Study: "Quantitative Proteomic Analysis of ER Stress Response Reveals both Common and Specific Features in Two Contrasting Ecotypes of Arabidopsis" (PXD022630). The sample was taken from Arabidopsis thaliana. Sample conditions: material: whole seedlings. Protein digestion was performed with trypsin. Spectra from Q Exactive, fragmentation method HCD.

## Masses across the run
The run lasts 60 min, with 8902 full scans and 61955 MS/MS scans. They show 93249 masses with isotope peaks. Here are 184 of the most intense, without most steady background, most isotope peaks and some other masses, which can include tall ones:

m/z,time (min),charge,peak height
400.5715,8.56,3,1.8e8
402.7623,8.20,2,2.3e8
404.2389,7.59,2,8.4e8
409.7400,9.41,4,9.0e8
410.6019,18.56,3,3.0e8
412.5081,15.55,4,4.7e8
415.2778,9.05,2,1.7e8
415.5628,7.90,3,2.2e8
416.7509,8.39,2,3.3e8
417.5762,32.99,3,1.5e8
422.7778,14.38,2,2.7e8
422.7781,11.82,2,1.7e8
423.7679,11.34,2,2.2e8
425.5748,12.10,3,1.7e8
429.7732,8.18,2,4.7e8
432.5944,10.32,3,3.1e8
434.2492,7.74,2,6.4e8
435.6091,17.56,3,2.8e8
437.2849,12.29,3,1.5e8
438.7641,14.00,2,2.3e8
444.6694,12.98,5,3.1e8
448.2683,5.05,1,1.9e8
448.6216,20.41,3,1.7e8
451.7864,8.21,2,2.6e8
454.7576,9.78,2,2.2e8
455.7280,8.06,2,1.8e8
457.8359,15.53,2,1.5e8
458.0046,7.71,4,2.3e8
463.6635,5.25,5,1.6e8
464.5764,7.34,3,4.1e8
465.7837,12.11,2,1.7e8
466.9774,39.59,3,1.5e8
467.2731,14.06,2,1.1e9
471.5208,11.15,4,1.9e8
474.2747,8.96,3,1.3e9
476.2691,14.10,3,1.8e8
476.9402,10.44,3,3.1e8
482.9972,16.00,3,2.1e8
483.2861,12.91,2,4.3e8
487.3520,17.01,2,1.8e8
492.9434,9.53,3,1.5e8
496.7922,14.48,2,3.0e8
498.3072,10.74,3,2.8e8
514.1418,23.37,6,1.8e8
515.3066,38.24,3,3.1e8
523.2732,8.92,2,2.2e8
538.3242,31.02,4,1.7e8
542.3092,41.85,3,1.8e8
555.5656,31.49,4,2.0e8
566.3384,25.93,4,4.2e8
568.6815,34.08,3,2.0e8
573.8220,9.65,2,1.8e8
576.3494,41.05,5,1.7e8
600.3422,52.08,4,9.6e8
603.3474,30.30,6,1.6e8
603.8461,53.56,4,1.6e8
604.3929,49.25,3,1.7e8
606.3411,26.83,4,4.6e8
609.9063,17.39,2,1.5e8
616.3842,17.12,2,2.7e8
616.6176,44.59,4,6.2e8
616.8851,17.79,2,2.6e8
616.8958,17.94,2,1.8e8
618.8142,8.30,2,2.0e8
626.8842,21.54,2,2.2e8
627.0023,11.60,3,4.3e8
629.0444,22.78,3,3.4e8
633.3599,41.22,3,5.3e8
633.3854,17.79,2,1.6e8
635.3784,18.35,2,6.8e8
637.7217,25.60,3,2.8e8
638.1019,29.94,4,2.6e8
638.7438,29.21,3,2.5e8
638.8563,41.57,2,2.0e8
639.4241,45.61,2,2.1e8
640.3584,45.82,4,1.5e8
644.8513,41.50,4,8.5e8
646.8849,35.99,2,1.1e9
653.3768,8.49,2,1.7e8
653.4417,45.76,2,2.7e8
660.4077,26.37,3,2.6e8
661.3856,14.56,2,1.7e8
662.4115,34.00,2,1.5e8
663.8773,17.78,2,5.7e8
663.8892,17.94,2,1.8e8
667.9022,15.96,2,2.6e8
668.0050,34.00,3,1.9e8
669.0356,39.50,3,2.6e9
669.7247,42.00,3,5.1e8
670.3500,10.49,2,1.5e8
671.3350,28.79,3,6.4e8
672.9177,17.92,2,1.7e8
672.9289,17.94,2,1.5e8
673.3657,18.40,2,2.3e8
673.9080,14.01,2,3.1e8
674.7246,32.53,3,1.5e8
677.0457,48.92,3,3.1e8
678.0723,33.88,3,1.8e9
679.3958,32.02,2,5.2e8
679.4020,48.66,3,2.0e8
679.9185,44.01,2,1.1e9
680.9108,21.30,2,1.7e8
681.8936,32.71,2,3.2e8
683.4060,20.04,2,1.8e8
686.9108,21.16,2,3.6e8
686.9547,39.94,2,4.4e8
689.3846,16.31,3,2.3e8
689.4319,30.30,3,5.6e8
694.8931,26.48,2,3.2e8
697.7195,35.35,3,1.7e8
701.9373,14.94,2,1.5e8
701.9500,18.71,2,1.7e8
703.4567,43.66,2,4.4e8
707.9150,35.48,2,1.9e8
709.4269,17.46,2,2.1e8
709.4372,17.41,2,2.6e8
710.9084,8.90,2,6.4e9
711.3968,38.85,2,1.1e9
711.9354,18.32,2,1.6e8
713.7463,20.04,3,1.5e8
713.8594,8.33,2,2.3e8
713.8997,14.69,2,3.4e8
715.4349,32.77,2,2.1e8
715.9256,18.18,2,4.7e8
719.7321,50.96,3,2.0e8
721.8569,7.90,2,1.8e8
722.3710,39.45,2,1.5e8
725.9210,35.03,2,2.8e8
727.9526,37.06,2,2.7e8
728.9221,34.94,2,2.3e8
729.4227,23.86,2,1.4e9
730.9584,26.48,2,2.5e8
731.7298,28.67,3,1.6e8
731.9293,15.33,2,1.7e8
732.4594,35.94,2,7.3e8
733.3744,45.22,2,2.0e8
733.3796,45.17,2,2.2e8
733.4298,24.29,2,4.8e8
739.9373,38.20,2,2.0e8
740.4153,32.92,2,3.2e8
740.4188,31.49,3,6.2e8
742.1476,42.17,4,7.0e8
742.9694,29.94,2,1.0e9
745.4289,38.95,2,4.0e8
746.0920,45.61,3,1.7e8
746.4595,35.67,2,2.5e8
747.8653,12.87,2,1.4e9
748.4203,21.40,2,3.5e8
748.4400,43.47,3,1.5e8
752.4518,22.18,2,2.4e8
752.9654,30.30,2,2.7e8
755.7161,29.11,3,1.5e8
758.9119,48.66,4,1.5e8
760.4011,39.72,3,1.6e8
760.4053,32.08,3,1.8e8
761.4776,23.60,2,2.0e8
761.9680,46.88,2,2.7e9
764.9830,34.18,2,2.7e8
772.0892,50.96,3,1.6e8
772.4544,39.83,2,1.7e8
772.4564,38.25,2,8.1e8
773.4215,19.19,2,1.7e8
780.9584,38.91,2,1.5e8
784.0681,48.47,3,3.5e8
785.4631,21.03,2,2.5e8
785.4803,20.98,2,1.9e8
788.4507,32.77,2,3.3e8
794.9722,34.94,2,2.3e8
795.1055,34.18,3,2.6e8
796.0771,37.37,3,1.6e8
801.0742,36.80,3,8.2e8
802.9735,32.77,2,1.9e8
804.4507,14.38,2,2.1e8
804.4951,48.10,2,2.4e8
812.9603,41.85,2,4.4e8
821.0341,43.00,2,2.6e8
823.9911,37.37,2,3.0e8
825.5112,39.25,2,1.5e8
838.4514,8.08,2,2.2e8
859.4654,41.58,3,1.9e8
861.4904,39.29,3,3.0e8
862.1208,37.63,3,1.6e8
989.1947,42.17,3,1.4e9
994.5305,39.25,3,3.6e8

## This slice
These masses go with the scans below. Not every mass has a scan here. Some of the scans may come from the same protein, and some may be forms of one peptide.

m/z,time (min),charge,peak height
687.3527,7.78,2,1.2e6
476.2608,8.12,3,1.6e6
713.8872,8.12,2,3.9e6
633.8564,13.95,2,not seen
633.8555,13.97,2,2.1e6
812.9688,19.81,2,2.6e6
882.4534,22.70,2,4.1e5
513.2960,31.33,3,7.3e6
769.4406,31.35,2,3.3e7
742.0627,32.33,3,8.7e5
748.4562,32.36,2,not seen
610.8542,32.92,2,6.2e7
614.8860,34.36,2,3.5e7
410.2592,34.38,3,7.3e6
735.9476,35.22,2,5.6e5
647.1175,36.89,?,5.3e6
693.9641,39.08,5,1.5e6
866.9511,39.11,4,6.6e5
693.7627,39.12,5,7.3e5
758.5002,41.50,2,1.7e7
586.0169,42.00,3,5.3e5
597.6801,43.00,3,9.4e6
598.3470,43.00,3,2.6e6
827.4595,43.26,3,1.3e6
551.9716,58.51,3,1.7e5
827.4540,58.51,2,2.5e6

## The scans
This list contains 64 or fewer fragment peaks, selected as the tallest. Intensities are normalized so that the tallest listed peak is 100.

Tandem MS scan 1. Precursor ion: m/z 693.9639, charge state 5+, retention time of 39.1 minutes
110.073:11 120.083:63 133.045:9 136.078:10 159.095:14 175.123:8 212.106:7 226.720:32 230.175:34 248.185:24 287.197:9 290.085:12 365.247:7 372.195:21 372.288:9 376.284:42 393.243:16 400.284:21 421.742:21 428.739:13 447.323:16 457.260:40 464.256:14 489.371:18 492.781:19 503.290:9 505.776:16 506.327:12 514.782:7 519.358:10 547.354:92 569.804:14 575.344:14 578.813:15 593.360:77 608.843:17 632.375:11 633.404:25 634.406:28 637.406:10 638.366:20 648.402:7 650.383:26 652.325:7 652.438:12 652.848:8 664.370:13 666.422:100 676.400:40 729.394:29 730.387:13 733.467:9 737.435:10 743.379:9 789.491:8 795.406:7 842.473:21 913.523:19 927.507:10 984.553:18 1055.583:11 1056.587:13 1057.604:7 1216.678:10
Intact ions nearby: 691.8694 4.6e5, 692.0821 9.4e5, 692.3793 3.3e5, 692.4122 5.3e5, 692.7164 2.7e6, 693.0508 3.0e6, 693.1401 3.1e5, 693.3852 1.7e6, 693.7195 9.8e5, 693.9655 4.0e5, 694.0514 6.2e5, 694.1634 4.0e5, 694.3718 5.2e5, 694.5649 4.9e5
Candidate: [TMT6plex]-HNFDLATQFFQQAVDEQPDNTHYLK[TMT6plex] with an M+1 precursor
Reliability: moderate
Identified fragments: 120.083 imm F, 376.284 y1, 230.175 intact tag, 372.195 b4^2+, 489.371 y2, 608.843 y8^2+, 505.776 b7-18^2+, 578.813 b8^2+, 569.804 b8-18^2+, 464.256 b6^2+, 428.739 b5^2+, 652.438 y3, 110.073 imm H, 136.078 imm Y, 927.507 b6, 1216.678 y8, 743.379 b4, 789.491 y4, 514.782 b7^2+

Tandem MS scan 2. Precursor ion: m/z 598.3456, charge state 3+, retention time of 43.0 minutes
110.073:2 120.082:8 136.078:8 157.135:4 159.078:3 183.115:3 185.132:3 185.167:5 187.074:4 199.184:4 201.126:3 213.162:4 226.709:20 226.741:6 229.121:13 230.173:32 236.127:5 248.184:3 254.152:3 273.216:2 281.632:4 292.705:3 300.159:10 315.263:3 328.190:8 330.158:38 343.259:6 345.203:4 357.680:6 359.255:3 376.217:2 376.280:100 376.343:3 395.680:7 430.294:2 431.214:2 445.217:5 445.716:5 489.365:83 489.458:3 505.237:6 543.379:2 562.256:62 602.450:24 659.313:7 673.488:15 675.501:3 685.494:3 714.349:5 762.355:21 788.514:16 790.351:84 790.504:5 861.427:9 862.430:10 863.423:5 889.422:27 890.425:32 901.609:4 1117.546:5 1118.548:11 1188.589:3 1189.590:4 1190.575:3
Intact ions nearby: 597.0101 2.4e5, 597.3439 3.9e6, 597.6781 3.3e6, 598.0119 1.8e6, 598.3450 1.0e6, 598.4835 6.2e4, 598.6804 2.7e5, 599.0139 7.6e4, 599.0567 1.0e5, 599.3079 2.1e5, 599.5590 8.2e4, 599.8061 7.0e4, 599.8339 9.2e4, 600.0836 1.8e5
Candidate: [TMT6plex]-DC[Carbamidomethyl]GPMVLDALIK[TMT6plex] with an M+3 precursor
Reliability: very high
Identified fragments: 376.280 y1, 790.351 b5, 489.365 y2, 562.256 b3, 230.173 intact tag, 890.425 b6 iso1, 889.422 b6, 602.450 y3, 762.355 a5, 788.514 y5, 673.488 y4, 229.121 internal-LD, 1118.548 b8 iso1, 862.430 a6 iso1, 300.159 internal-LDA, 861.427 a6, 328.190 internal-VLD, 659.313 b4, 505.237 b2, 1117.546 b8, 185.167 internal-VL-28, 863.423 a6 iso2, 345.203 b1, 1189.590 b9 iso1, 187.074 internal-DA, 213.162 internal-VL, 157.135 internal-AL-28, 901.609 y6, 1190.575 b9 iso2, 201.126 internal-LD-28, 185.132 internal-AL, 1188.589 b9, 359.255 y1-17, 159.078 internal-DA-28

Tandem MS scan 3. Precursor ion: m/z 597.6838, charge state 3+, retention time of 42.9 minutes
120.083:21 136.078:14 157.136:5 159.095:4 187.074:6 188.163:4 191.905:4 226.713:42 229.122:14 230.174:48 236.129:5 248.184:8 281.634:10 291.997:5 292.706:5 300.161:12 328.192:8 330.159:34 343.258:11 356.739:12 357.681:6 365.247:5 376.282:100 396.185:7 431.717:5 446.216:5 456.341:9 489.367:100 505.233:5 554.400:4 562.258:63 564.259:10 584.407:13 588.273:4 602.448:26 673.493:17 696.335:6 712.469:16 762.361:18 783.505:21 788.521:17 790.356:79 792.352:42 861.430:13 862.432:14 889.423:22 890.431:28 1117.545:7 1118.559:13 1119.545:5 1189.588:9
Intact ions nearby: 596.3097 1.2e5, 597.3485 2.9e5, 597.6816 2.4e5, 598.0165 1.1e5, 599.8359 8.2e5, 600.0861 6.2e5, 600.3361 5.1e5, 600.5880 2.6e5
Candidate: [TMT6plex]-DC[Carbamidomethyl]GPMVLDALIK[TMT6plex] with an M+1 precursor
Reliability: very high
Identified fragments: 489.367 y2, 376.282 y1, 790.356 b5, 562.258 b3, 230.174 intact tag, 890.431 b6 iso1, 602.448 y3, 889.423 b6, 762.361 a5, 673.493 y4, 788.521 y5, 229.122 internal-LD, 862.432 a6 iso1, 861.430 a6, 1118.559 b8 iso1, 300.161 internal-LDA, 328.192 internal-VLD, 1117.545 b8, 187.074 internal-DA, 505.233 b2, 1119.545 b8 iso2

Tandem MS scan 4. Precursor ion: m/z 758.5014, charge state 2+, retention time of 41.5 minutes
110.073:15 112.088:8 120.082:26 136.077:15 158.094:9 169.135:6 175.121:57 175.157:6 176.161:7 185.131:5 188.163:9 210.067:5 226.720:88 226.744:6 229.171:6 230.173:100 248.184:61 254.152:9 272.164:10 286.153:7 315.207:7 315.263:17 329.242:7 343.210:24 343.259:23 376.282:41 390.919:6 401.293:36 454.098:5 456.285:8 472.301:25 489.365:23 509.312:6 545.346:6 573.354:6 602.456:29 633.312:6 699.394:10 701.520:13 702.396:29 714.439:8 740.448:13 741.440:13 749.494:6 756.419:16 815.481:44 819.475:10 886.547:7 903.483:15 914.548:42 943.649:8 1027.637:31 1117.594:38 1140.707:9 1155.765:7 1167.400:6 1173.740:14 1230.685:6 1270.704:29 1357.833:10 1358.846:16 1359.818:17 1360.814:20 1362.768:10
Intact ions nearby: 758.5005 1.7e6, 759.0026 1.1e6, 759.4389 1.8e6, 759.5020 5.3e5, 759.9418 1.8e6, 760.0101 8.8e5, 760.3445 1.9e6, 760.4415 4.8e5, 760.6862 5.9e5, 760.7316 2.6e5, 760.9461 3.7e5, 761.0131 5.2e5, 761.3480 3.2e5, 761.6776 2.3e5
Candidate: [TMT6plex]-IETELVLLK[TMT6plex]
Reliability: very high
Identified fragments: 230.173 intact tag, 815.481 b5, 914.548 b6, 376.282 y1, 1027.637 b7, 602.456 y3, 702.396 b4, 472.301 b2, 489.365 y2, 343.259 b1, 315.263 a1, 1173.740 y8, 701.520 y4, 943.649 y6, 886.547 a6, 749.494 precursor-18^2+, 573.354 b3

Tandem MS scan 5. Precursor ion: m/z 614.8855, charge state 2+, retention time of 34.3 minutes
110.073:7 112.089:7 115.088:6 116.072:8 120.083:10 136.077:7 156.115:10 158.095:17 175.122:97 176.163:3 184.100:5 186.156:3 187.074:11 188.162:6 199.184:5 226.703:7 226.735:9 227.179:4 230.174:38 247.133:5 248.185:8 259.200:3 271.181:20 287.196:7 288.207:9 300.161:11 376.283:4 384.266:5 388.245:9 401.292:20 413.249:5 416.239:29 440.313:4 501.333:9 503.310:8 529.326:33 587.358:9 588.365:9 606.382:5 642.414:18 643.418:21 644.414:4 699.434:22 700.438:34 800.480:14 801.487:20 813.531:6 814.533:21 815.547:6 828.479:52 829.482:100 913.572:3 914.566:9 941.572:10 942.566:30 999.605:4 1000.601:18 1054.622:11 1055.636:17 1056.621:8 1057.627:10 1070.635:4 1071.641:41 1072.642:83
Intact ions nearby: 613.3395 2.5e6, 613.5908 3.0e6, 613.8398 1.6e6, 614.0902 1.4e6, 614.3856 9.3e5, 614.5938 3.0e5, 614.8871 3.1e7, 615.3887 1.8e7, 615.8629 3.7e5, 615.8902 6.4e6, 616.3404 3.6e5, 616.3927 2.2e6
Candidate: [TMT6plex]-GELIGEILR
Reliability: very high
Identified fragments: 175.122 y1, 828.479 b6, 230.174 intact tag, 700.438 y6, 529.326 b3, 942.566 y8, 416.239 b2, 699.434 b5, 401.292 y3, 271.181 y2-17, 642.414 b4, 158.095 y1-17, 800.480 a6, 300.161 internal-IGE, 187.074 internal-GE, 941.572 b7, 288.207 y2, 388.245 a2, 587.358 y5, 501.333 a3, 287.196 b1, 112.089 imm R-17, 813.531 y7, 413.249 internal-ELIG, 199.184 internal-LI-28, 384.266 y3-17, 227.179 internal-LI, 259.200 a1, 913.572 a7

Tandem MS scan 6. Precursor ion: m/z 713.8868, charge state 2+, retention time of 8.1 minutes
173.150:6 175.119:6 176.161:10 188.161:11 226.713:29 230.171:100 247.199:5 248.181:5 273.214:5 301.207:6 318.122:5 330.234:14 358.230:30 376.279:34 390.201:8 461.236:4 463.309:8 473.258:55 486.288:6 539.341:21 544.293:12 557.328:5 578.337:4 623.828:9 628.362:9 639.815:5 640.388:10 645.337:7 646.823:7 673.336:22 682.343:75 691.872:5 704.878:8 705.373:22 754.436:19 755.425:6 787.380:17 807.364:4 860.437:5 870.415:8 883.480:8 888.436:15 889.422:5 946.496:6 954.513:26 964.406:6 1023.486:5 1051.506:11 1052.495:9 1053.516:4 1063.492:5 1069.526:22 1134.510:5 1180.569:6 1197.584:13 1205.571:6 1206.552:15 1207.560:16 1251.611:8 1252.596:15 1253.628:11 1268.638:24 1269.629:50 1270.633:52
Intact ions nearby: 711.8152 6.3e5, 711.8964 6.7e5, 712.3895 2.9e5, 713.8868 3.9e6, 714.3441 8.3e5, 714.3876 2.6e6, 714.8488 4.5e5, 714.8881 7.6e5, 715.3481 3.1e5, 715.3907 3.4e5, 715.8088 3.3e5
Candidate: [TMT6plex]-QDAENTYK[TMT6plex]
Reliability: very high
Identified fragments: 230.171 intact tag, 473.258 b2, 376.279 y1, 358.230 b1, 954.513 y6, 705.373 precursor-17^2+, 673.336 b4, 1069.526 y7, 539.341 y2, 754.436 y4, 787.380 b5, 888.436 b6, 330.234 a1, 544.293 b3, 1051.506 b7, 640.388 y3, 1052.495 y7-17, 883.480 y5, 870.415 b6-18, 704.878 precursor-18^2+, 645.337 a4, 860.437 a6, 1023.486 a7, 1053.516 y7-17 iso1

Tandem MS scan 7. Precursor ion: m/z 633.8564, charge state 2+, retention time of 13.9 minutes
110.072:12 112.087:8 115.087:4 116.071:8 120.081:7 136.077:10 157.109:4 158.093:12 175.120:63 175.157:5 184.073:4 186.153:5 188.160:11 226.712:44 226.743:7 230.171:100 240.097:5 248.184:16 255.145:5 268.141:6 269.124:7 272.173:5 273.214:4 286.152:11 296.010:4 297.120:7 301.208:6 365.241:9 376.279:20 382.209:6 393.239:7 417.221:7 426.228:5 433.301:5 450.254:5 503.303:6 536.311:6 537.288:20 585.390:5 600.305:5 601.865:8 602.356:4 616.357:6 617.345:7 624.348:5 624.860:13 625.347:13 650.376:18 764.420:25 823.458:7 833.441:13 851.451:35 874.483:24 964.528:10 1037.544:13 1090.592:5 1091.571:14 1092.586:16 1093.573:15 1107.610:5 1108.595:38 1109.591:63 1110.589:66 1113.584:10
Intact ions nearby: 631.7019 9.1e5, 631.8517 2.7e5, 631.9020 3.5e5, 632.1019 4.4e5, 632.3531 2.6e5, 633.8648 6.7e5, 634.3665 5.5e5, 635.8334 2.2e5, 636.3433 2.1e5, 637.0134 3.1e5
Candidate: [TMT6plex]-YGSLNSLQR
Reliability: high
Identified fragments: 230.171 intact tag, 175.120 y1, 851.451 b6, 764.420 b5, 874.483 y8, 537.288 b3, 650.376 b4, 1092.586 b8, 1093.573 b8 iso1, 625.347 precursor-17^2+, 833.441 b6-18, 624.860 precursor-18^2+, 158.093 y1-17, 286.152 y2-17, 964.528 b7, 136.077 imm Y, 365.241 a1, 112.087 imm R-17, 823.458 a6, 617.345 y5, 393.239 b1, 503.303 y4, 600.305 y5-17, 450.254 b2, 157.109 y1-18

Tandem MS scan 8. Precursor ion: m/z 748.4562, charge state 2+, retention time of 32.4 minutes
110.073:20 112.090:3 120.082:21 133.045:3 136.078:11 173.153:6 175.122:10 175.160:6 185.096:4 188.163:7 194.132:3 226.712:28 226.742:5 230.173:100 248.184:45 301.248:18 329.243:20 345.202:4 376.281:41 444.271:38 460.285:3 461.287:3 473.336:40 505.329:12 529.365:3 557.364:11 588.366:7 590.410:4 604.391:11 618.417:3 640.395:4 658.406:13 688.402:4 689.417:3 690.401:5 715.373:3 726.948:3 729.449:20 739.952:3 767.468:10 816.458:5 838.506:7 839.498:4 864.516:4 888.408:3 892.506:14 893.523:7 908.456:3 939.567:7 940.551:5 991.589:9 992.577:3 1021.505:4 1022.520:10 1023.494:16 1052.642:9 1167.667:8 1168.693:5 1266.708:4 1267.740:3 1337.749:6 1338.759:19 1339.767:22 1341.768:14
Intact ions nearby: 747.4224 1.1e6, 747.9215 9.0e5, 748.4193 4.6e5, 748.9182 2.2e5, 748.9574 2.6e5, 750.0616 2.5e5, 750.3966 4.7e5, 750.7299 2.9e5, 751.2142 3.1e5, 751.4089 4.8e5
Candidate: [TMT6plex]-VDLTAYVEK[TMT6plex]
Reliability: very high
Identified fragments: 230.173 intact tag, 376.281 y1, 444.271 b2, 329.243 b1, 729.449 b5, 301.248 a1, 892.506 b6, 658.406 b4, 505.329 y2, 136.078 imm Y, 604.391 y3, 557.364 b3, 767.468 y4, 991.589 b7, 1052.642 y7, 1167.667 y8, 939.567 y6, 893.523 b6 iso1, 838.506 y5, 839.498 y5 iso1, 640.395 b4-18, 864.516 a6, 739.952 precursor-17^2+, 992.577 b7 iso1, 461.287 y6-18^2+, 529.365 a3

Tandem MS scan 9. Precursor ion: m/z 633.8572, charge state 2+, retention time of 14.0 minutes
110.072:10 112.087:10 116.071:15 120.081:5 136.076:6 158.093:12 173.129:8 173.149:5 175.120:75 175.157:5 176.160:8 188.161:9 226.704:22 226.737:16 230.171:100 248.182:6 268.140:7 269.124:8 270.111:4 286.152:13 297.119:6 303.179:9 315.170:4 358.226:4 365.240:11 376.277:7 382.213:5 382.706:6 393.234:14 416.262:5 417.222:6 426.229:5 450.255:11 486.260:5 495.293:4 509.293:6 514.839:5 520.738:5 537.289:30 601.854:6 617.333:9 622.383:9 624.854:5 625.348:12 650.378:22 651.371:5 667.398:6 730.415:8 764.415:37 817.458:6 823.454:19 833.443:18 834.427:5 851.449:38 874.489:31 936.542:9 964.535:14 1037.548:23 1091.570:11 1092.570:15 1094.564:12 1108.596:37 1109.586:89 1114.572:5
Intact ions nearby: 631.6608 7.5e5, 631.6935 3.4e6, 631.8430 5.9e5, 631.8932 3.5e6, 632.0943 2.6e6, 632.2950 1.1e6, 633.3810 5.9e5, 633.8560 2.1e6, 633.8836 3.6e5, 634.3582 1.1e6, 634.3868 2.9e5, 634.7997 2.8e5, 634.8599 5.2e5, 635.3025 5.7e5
Same precursor as scan 7 and at about the same time. Recurring here: scan 7's b3, b4, b5, b6, b7, y1, y5 and y8.
Candidate: [TMT6plex]-YGSLNSLQR
Reliability: very high
Identified fragments: 230.171 intact tag, 175.120 y1, 851.449 b6, 764.415 b5, 874.489 y8, 537.289 b3, 650.378 b4, 823.454 a6, 833.443 b6-18, 393.234 b1, 964.535 b7, 286.152 y2-17, 158.093 y1-17, 625.348 precursor-17^2+, 365.240 a1, 450.255 b2, 112.087 imm R-17, 622.383 a4, 303.179 y2, 936.542 a7, 617.333 y5, 730.415 y6, 136.076 imm Y, 509.293 a3, 817.458 y7, 834.427 b6-17, 416.262 y3, 651.371 b4 iso1, 486.260 y4-17, 624.854 precursor-18^2+, 315.170 internal-SLN

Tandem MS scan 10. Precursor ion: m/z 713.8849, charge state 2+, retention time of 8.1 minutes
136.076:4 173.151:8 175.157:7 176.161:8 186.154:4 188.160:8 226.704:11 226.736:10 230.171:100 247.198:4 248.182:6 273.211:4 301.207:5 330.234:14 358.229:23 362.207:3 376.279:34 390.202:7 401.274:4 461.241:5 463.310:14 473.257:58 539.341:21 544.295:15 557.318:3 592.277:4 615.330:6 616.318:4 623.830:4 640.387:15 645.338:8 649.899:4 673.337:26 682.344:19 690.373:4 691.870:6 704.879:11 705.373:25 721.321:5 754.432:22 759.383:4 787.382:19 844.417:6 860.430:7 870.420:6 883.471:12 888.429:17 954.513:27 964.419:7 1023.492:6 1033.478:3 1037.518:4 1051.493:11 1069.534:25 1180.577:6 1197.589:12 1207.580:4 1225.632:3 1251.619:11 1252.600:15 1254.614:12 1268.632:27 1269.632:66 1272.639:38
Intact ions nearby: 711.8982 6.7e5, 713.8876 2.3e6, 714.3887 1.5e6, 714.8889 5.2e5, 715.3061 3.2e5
Same precursor as scan 6 and at about the same time. The peaks in common include scan 6's b7, y1, y2, y3, y4, y5, y6 and y7.
Candidate: [TMT6plex]-QDAENTYK[TMT6plex]
Reliability: high
Identified fragments: 230.171 intact tag, 473.257 b2, 376.279 y1, 954.513 y6, 673.337 b4, 705.373 precursor-17^2+, 1069.534 y7, 358.229 b1, 754.432 y4, 539.341 y2, 787.382 b5, 888.429 b6, 640.387 y3, 544.295 b3, 330.234 a1, 883.471 y5, 1051.493 b7, 704.879 precursor-18^2+, 645.338 a4, 860.430 a6, 870.420 b6-18, 1023.492 a7, 136.076 imm Y, 759.383 a5, 1033.478 b7-18

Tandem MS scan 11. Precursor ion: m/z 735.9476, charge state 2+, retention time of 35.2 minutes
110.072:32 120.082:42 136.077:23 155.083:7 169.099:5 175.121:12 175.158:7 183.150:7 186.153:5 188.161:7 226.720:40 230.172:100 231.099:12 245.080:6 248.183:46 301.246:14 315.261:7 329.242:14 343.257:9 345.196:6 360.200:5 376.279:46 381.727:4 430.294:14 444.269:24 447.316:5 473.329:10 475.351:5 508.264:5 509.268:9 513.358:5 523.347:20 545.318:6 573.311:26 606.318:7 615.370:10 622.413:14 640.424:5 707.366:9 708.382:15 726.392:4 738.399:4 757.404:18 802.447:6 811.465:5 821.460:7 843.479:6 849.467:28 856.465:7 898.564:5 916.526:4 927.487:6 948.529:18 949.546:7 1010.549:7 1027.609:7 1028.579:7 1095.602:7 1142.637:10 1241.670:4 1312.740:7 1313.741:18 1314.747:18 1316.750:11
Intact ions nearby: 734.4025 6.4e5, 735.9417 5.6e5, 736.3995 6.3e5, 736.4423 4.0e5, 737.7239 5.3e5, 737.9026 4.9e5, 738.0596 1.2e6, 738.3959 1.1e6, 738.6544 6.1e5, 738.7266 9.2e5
Candidate: [TMT6plex]-VDEYIVFK[TMT6plex]
Reliability: very high
Identified fragments: 230.172 intact tag, 376.279 y1, 120.082 imm F, 849.467 b5, 573.311 b3, 444.269 b2, 136.077 imm Y, 523.347 y2, 948.529 b6, 329.242 b1, 622.413 y3, 301.246 a1, 1142.637 y7, 1095.602 b7, 1027.609 y6, 949.546 b6 iso1, 821.460 a5, 545.318 a3, 898.564 y5

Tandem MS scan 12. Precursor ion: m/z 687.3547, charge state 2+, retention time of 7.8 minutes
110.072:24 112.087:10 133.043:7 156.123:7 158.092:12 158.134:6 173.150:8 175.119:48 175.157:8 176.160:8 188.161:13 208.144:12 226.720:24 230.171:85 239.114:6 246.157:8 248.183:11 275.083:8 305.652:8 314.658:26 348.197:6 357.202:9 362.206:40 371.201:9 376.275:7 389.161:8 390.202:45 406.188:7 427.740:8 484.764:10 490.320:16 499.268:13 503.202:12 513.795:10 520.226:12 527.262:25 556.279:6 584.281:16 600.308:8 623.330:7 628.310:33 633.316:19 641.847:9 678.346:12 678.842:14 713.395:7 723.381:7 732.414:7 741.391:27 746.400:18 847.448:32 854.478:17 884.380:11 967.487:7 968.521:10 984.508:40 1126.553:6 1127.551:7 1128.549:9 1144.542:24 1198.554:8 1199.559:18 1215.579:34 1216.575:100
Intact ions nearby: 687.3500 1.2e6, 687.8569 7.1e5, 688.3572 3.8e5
Candidate: [TMT6plex]-C[Carbamidomethyl]HTILNC[Carbamidomethyl]AR
Reliability: high
Identified fragments: 230.171 intact tag, 175.119 y1, 390.202 b1, 362.206 a1, 984.508 y8, 628.310 b3, 847.448 y7, 741.391 b4, 527.262 b2, 110.072 imm H, 633.316 y5, 746.400 y6, 854.478 b5, 678.842 precursor-17^2+, 499.268 a2, 678.346 precursor-18^2+, 520.226 y4, 503.202 y4-17, 158.092 y1-17, 968.521 b6, 484.764 b6^2+, 112.087 imm R-17, 371.201 b4^2+, 1128.549 b7, 389.161 y3-17, 427.740 b5^2+, 246.157 y2, 275.083 internal-NC[Carbamidomethyl], 713.395 a4, 967.487 y8-17, 133.043 imm C(cam), 723.381 b4-18, 406.188 y3, 239.114 internal-HT

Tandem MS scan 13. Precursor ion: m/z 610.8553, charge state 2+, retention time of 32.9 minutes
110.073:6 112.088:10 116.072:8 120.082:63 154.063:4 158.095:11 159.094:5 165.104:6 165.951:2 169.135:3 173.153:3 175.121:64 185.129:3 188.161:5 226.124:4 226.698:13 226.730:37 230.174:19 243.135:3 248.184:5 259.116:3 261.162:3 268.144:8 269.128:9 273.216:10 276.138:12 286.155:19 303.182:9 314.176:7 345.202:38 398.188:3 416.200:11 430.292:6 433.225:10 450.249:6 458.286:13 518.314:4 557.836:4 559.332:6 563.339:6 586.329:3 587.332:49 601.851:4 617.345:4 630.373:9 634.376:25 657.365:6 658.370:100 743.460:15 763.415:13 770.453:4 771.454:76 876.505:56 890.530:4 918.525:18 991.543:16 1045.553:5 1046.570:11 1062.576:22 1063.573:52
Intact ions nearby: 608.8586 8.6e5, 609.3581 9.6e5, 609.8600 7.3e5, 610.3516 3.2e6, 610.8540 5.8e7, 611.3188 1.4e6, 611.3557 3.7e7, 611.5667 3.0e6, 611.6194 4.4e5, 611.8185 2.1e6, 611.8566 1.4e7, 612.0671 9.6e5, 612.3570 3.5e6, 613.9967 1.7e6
Candidate: [TMT6plex]-DLEALFQR
Reliability: very high
Identified fragments: 658.370 b4, 771.454 b5, 175.121 y1, 120.082 imm F, 876.505 y7, 587.332 b3, 345.202 b1, 634.376 y5, 230.174 intact tag, 286.155 y2-17, 918.525 b6, 743.460 a5, 763.415 y6, 458.286 b2, 276.138 internal-FQ, 158.095 y1-17, 112.088 imm R-17, 433.225 y3-17, 630.373 a4, 303.182 y2, 314.176 internal-LEA, 430.292 a2, 563.339 y4, 450.249 y3, 559.332 a3, 601.851 precursor-18^2+, 617.345 y5-17, 890.530 a6, 185.129 internal-AL, 243.135 internal-LE, 261.162 internal-LF

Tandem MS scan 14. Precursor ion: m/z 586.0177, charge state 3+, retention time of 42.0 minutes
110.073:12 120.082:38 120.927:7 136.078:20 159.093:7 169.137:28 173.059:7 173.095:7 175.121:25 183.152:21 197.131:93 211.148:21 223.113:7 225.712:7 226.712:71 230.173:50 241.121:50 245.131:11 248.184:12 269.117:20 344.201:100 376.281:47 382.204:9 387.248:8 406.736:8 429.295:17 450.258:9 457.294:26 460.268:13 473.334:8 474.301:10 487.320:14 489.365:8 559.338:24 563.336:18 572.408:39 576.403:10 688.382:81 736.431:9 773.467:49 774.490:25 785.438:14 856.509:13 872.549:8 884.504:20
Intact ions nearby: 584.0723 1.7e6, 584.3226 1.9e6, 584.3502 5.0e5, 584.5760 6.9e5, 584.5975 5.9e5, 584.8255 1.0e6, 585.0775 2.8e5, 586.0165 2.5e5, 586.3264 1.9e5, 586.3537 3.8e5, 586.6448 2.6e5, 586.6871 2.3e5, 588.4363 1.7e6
Candidate: [TMT6plex]-ETVEPVVPLIFQR
Reliability: very high
Identified fragments: 688.382 b4, 230.173 intact tag, 773.467 y6, 120.082 imm F, 175.121 y1, 559.338 b3, 884.504 b6, 563.336 y4, 785.438 b5, 460.268 b2, 856.509 a6, 450.258 y3, 872.549 y7, 387.248 y6^2+

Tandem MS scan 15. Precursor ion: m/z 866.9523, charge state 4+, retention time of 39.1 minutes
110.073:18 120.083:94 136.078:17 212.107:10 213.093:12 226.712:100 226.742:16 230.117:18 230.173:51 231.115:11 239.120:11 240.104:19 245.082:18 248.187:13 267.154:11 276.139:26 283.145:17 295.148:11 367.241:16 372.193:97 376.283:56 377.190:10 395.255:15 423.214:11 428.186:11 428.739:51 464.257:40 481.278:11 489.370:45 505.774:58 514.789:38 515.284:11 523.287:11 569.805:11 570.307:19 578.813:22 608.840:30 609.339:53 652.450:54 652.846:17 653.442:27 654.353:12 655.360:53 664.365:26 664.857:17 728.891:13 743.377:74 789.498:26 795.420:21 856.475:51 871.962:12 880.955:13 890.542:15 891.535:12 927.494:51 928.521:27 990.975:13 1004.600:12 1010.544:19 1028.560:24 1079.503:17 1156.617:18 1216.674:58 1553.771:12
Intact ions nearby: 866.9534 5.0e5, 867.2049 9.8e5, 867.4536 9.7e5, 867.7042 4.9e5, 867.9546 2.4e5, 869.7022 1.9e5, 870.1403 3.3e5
Candidate: [TMT6plex]-HNFDLATQFFQQAVDEQPDNTHYLK[TMT6plex]
Reliability: very high
Identified fragments: 372.193 b4^2+, 120.083 imm F, 743.377 b4, 505.774 b7-18^2+, 1216.674 y8, 376.283 y1, 652.450 y3, 230.173 intact tag, 428.739 b5^2+, 856.475 b5, 927.494 b6, 489.370 y2, 464.257 b6^2+, 514.789 b7^2+, 608.840 y8^2+, 653.442 y3 iso1, 664.365 y9-17^2+, 789.498 y4, 276.139 internal-QF, 1028.560 b7, 578.813 b8^2+, 570.307 b8-17^2+, 1010.544 b7-18, 1156.617 b8, 245.082 internal-DE, 110.073 imm H, 230.117 internal-TQ, 136.078 imm Y, 664.857 y9-17^2+ iso1, 367.241 b1, 395.255 y4^2+, 890.542 y5, 880.955 b13-17^2+, 728.891 y10-17^2+, 213.093 internal-PD, 891.535 y5 iso1, 1004.600 y6, 295.148 internal-FF, 515.284 b7^2+ iso1, 267.154 internal-FF-28, 481.278 b2, 423.214 internal-QFF, 239.120 internal-TH, 569.805 b8-18^2+, 428.186 internal-PDNT, 212.107 internal-TQ-18, 377.190 internal-TQF

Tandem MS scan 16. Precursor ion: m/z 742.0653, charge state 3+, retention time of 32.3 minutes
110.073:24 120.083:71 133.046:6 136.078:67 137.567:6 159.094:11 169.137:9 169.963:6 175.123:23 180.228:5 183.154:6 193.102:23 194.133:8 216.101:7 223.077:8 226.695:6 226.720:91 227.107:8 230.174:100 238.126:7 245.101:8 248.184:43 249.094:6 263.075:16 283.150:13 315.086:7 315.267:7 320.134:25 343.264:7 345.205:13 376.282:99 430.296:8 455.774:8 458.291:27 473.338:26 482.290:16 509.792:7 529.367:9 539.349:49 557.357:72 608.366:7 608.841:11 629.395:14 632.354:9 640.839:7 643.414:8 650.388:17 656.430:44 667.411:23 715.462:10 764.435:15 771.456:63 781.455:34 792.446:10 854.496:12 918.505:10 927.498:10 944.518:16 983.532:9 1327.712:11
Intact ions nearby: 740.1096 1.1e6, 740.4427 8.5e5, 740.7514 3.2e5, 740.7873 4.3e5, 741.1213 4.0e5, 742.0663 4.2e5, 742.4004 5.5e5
Candidate: [TMT6plex]-DLVVDM[Oxidation]TNFYNQYK[TMT6plex]
Reliability: very high
Identified fragments: 230.174 intact tag, 376.282 y1, 557.357 b3, 120.083 imm F, 136.078 imm Y, 771.456 b5, 539.349 y2, 656.430 b4, 781.455 y4, 458.291 b2, 667.411 y3, 650.388 y3-17, 263.075 internal-DM[Oxidation], 944.518 y5, 764.435 y4-17, 345.205 b1, 854.496 b6-64, 918.505 b6, 927.498 y5-17, 529.367 a3, 430.296 a2, 216.101 internal-TN, 249.094 internal-M[Oxidation]T

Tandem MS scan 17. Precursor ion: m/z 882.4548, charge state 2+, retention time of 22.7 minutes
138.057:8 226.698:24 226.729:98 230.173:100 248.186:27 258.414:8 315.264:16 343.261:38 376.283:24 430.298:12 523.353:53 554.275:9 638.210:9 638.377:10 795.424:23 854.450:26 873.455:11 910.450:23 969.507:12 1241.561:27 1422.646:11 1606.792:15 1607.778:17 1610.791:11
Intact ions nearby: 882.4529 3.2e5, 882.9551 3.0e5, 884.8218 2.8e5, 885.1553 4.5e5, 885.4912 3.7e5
Candidate: [TMT6plex]-LSSYDDSEDFK[TMT6plex]
Reliability: very high
Identified fragments: 230.173 intact tag, 523.353 y2, 343.261 b1, 1241.561 b9, 854.450 y5, 376.283 y1, 795.424 b5, 910.450 b6, 315.264 a1, 430.298 b2, 873.455 precursor-18^2+, 638.377 y3

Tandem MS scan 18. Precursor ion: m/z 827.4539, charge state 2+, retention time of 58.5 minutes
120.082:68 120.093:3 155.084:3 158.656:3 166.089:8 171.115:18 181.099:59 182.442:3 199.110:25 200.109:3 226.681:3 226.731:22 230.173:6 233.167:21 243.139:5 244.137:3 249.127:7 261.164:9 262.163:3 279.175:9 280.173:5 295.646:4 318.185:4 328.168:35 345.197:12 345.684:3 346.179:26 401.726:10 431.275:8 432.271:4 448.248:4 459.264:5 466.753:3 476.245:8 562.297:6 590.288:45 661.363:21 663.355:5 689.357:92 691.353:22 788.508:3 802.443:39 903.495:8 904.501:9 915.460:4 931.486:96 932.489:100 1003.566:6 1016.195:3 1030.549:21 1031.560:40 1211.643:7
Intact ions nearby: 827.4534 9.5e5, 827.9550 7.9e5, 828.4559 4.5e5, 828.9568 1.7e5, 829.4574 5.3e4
Candidate: [TMT6plex]-DMNVIEVPTFLF
Reliability: very high
Identified fragments: 932.489 b6 iso1, 931.486 b6, 689.357 b4, 120.082 imm F, 181.099 internal-PT-18, 590.288 b3, 802.443 b5, 328.168 internal-PTF-18, 346.179 internal-PTF, 199.110 internal-PT, 661.363 a4, 1030.549 b7, 171.115 internal-PT-28, 345.197 b1, 279.175 y2, 904.501 a6 iso1, 261.164 y2-18, 903.495 a6, 476.245 b2, 166.089 y1, 1211.643 b9-17, 249.127 internal-TF, 562.297 a3, 230.173 intact tag, 459.264 internal-PTFL, 243.139 internal-IE, 448.248 a2, 262.163 y2-18 iso1

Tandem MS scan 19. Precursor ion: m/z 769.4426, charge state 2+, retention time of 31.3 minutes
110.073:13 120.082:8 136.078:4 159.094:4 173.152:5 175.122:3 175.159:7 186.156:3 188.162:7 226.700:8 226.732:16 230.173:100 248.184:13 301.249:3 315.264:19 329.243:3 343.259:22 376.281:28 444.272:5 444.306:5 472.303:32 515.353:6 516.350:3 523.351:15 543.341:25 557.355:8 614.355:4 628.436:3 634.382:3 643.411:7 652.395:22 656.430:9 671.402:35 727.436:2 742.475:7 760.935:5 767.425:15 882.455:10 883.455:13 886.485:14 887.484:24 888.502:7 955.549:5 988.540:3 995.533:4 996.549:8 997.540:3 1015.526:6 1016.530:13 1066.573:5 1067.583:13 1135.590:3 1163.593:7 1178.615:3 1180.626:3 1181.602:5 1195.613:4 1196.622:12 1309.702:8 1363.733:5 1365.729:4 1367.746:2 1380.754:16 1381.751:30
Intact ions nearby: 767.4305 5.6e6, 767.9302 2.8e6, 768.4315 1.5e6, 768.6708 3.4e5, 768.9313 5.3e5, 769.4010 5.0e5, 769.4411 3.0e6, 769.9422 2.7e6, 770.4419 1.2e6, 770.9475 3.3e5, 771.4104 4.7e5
Candidate: [TMT6plex]-LEAIDDEFK[TMT6plex]
Reliability: very high
Identified fragments: 230.173 intact tag, 472.303 b2, 376.281 y1, 543.341 b3, 652.395 y3, 343.259 b1, 315.264 a1, 523.351 y2, 767.425 y4, 886.485 b6, 882.455 y5, 656.430 b4, 120.082 imm F, 1015.526 b7, 1066.573 y7, 444.306 a2, 1195.613 y8, 995.533 y6, 634.382 y3-18, 628.436 a4

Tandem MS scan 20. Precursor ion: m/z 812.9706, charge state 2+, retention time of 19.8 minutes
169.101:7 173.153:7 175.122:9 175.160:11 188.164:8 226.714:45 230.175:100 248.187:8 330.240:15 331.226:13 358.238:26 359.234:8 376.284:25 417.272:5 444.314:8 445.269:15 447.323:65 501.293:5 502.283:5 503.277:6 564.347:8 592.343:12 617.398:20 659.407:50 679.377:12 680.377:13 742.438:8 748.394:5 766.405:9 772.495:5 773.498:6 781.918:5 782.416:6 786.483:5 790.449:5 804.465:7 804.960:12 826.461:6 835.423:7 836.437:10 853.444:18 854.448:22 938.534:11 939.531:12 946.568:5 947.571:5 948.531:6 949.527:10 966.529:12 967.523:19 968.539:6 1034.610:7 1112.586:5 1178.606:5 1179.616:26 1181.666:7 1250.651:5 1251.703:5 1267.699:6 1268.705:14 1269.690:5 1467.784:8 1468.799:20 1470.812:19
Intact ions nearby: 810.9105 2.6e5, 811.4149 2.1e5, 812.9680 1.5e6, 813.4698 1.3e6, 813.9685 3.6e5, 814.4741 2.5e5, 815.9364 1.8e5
Candidate: [TMT6plex]-QSFSSSLPDAK[TMT6plex]
Reliability: very high
Identified fragments: 230.175 intact tag, 447.323 y2, 659.407 y4, 358.238 b1, 376.284 y1, 853.444 b6, 330.240 a1, 445.269 b2, 679.377 b4, 966.529 b7, 939.531 a7 iso1, 804.960 precursor-17^2+ iso1, 592.343 b3, 938.534 a7, 766.405 b5, 564.347 a3, 804.465 precursor-17^2+, 835.423 b6-18, 948.531 b7-18, 1267.699 y10, 772.495 y5, 947.571 y7 iso1, 748.394 b5-18, 1178.606 b9, 946.568 y7, 417.272 a2

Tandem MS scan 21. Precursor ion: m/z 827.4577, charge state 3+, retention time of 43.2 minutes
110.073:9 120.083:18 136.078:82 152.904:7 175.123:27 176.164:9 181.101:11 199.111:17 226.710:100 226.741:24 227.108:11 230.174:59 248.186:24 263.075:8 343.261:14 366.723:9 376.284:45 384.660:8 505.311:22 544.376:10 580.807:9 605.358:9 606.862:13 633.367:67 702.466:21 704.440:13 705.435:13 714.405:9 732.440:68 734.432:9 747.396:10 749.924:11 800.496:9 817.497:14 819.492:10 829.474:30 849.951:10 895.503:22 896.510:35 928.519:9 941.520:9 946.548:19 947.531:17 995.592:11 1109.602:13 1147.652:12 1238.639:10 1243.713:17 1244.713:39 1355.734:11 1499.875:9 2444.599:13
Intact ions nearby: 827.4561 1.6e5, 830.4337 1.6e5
Candidate: [TMT6plex]-FQQVYVDQPTVEDTISILR
Reliability: very high
Identified fragments: 136.078 imm Y, 732.440 b4, 633.367 b3, 230.174 intact tag, 175.123 y1, 895.503 b5, 505.311 b2, 702.466 y6, 946.548 y8, 120.083 imm F, 1243.713 y11, 817.497 y7, 704.440 a4, 1109.602 b7, 928.519 y8-18

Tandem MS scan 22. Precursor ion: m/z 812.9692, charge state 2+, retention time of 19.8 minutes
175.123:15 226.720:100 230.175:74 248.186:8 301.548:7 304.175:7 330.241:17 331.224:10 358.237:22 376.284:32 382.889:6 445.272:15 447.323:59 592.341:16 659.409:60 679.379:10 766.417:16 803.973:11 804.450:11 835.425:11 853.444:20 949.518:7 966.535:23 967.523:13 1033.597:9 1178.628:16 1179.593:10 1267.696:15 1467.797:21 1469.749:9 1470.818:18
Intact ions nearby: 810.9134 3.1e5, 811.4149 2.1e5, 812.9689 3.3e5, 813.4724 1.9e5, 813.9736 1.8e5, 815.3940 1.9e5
The same precursor as scan 20 and at about the same time. Shared peaks include scan 20's b5, b6, b7, b9, y1, y2, y4 and y10.
Candidate: [TMT6plex]-QSFSSSLPDAK[TMT6plex]
Reliability: very high
Identified fragments: 230.175 intact tag, 659.409 y4, 447.323 y2, 376.284 y1, 966.535 b7, 358.237 b1, 853.444 b6, 330.241 a1, 1178.628 b9, 592.341 b3, 766.417 b5, 445.272 b2, 1267.696 y10, 967.523 b7 iso1, 803.973 precursor-18^2+, 835.425 b6-18, 804.450 precursor-17^2+, 679.379 b4, 1033.597 y8

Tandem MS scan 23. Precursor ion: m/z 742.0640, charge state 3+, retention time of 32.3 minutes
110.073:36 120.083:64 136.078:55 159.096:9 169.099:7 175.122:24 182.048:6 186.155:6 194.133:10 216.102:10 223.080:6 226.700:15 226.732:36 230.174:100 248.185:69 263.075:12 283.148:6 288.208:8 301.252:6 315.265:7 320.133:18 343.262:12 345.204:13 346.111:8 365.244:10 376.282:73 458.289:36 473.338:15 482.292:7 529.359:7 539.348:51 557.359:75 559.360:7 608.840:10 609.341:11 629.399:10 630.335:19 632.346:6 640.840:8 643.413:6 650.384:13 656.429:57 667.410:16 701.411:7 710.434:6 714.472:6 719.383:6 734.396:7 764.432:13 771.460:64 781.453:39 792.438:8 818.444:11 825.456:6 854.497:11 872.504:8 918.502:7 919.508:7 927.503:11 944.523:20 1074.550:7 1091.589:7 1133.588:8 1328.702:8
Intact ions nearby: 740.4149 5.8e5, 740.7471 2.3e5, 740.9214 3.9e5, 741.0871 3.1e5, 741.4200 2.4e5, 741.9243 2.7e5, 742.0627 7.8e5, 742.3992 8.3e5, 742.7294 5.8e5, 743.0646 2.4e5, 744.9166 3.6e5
The same precursor as scan 16 and at about the same time. The peaks in common include that scan's b4, b5, b6, y1, y2, y3, y4 and y5.
Candidate: [TMT6plex]-DLVVDM[Oxidation]TNFYNQYK[TMT6plex]
Reliability: very high
Identified fragments: 230.174 intact tag, 557.359 b3, 376.282 y1, 771.460 b5, 120.083 imm F, 656.429 b4, 136.078 imm Y, 539.348 y2, 781.453 y4, 458.289 b2, 944.523 y5, 667.410 y3, 345.204 b1, 650.384 y3-17, 764.432 y4-17, 263.075 internal-DM[Oxidation], 927.503 y5-17, 854.497 b6-64, 216.102 internal-TN, 1133.588 b8, 1091.589 y6, 919.508 b6 iso1, 918.502 b6, 529.359 a3

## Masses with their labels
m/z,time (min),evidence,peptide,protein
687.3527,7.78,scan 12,[TMT6plex]-C[Carbamidomethyl]HTILNC[Carbamidomethyl]AR,SDH2-2 (or a close relative)
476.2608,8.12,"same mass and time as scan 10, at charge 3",[TMT6plex]-QDAENTYK[TMT6plex],TOM20-3
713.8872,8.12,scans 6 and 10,[TMT6plex]-QDAENTYK[TMT6plex],TOM20-3
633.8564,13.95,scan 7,[TMT6plex]-YGSLNSLQR,CLPB3
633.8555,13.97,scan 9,[TMT6plex]-YGSLNSLQR,CLPB3
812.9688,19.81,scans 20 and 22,[TMT6plex]-QSFSSSLPDAK[TMT6plex],hypothetical protein (A0A7G2ESL0)
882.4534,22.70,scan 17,[TMT6plex]-LSSYDDSEDFK[TMT6plex],hypothetical protein (A0A7G2ESL0)
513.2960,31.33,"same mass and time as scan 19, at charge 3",[TMT6plex]-LEAIDDEFK[TMT6plex],SDH2-2 (or a close relative)
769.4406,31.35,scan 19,[TMT6plex]-LEAIDDEFK[TMT6plex],SDH2-2 (or a close relative)
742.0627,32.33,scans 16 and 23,[TMT6plex]-DLVVDM[Oxidation]TNFYNQYK[TMT6plex],SDH2-2 (or a close relative)
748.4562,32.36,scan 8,[TMT6plex]-VDLTAYVEK[TMT6plex],KIN13B (or a close relative)
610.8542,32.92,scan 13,[TMT6plex]-DLEALFQR,CLPB3
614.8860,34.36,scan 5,[TMT6plex]-GELIGEILR,CDSP32
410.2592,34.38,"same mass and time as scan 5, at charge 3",[TMT6plex]-GELIGEILR,CDSP32
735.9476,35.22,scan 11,[TMT6plex]-VDEYIVFK[TMT6plex],CLPB3
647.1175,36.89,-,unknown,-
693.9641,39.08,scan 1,[TMT6plex]-HNFDLATQFFQQAVDEQPDNTHYLK[TMT6plex] with an M+1 precursor (uncertain),"TOM20-3, if the peptide is right"
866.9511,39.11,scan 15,[TMT6plex]-HNFDLATQFFQQAVDEQPDNTHYLK[TMT6plex],TOM20-3
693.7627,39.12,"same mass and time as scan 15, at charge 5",[TMT6plex]-HNFDLATQFFQQAVDEQPDNTHYLK[TMT6plex],TOM20-3
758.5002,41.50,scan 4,[TMT6plex]-IETELVLLK[TMT6plex],CLPB3
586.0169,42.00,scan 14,[TMT6plex]-ETVEPVVPLIFQR,KIN13B
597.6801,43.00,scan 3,[TMT6plex]-DC[Carbamidomethyl]GPMVLDALIK[TMT6plex] with an M+1 precursor,SDH2-2 (or a close relative)
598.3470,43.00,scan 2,[TMT6plex]-DC[Carbamidomethyl]GPMVLDALIK[TMT6plex] with an M+3 precursor,SDH2-2 (or a close relative)
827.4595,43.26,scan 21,[TMT6plex]-FQQVYVDQPTVEDTISILR,CLPB3
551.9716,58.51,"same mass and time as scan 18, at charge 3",[TMT6plex]-DMNVIEVPTFLF,CDSP32
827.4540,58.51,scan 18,[TMT6plex]-DMNVIEVPTFLF,CDSP32

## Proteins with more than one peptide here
- Scans 2, 3, 12, 16, 19 and 23: 4 peptides of Succinate dehydrogenase [ubiquinone] iron-sulfur subunit 2, mitochondrial (SDH2-2, Q8LB02). These scans cover residues 75-86, 145-158, 238-246 and 250-258 of its 280 residues. Each could also come from a close relative.
- Scans 4, 7, 9, 11, 13 and 21: 5 peptides of Chaperone protein ClpB3, chloroplastic (CLPB3, Q9LF37). These scans cover residues 162-169, 409-427, 520-528, 579-587 and 841-848 of its 968 residues.
- Scans 5 and 18: 2 peptides of Thioredoxin-like protein CDSP32, chloroplastic (CDSP32, Q9SGS4). These scans cover residues 259-270 and 286-294 of its 302 residues.
- Scans 6, 10 and 15: 2 peptides of Mitochondrial import receptor subunit TOM20-3 (TOM20-3, P82874). These scans cover residues 18-25 and 100-124 of its 202 residues. Scan 1 may belong here too.
- Scans 8 and 14: 2 peptides of Kinesin-like protein KIN-13B (KIN13B, Q940Y8). These scans cover residues 208-216 and 237-249 of its 684 residues. 1 of the peptides could also come from a close relative.
- Scans 17, 20 and 22: 2 peptides of hypothetical protein (AT9943_LOCUS14067, A0A7G2ESL0). These scans cover residues 158-168 and 559-569 of its 717 residues.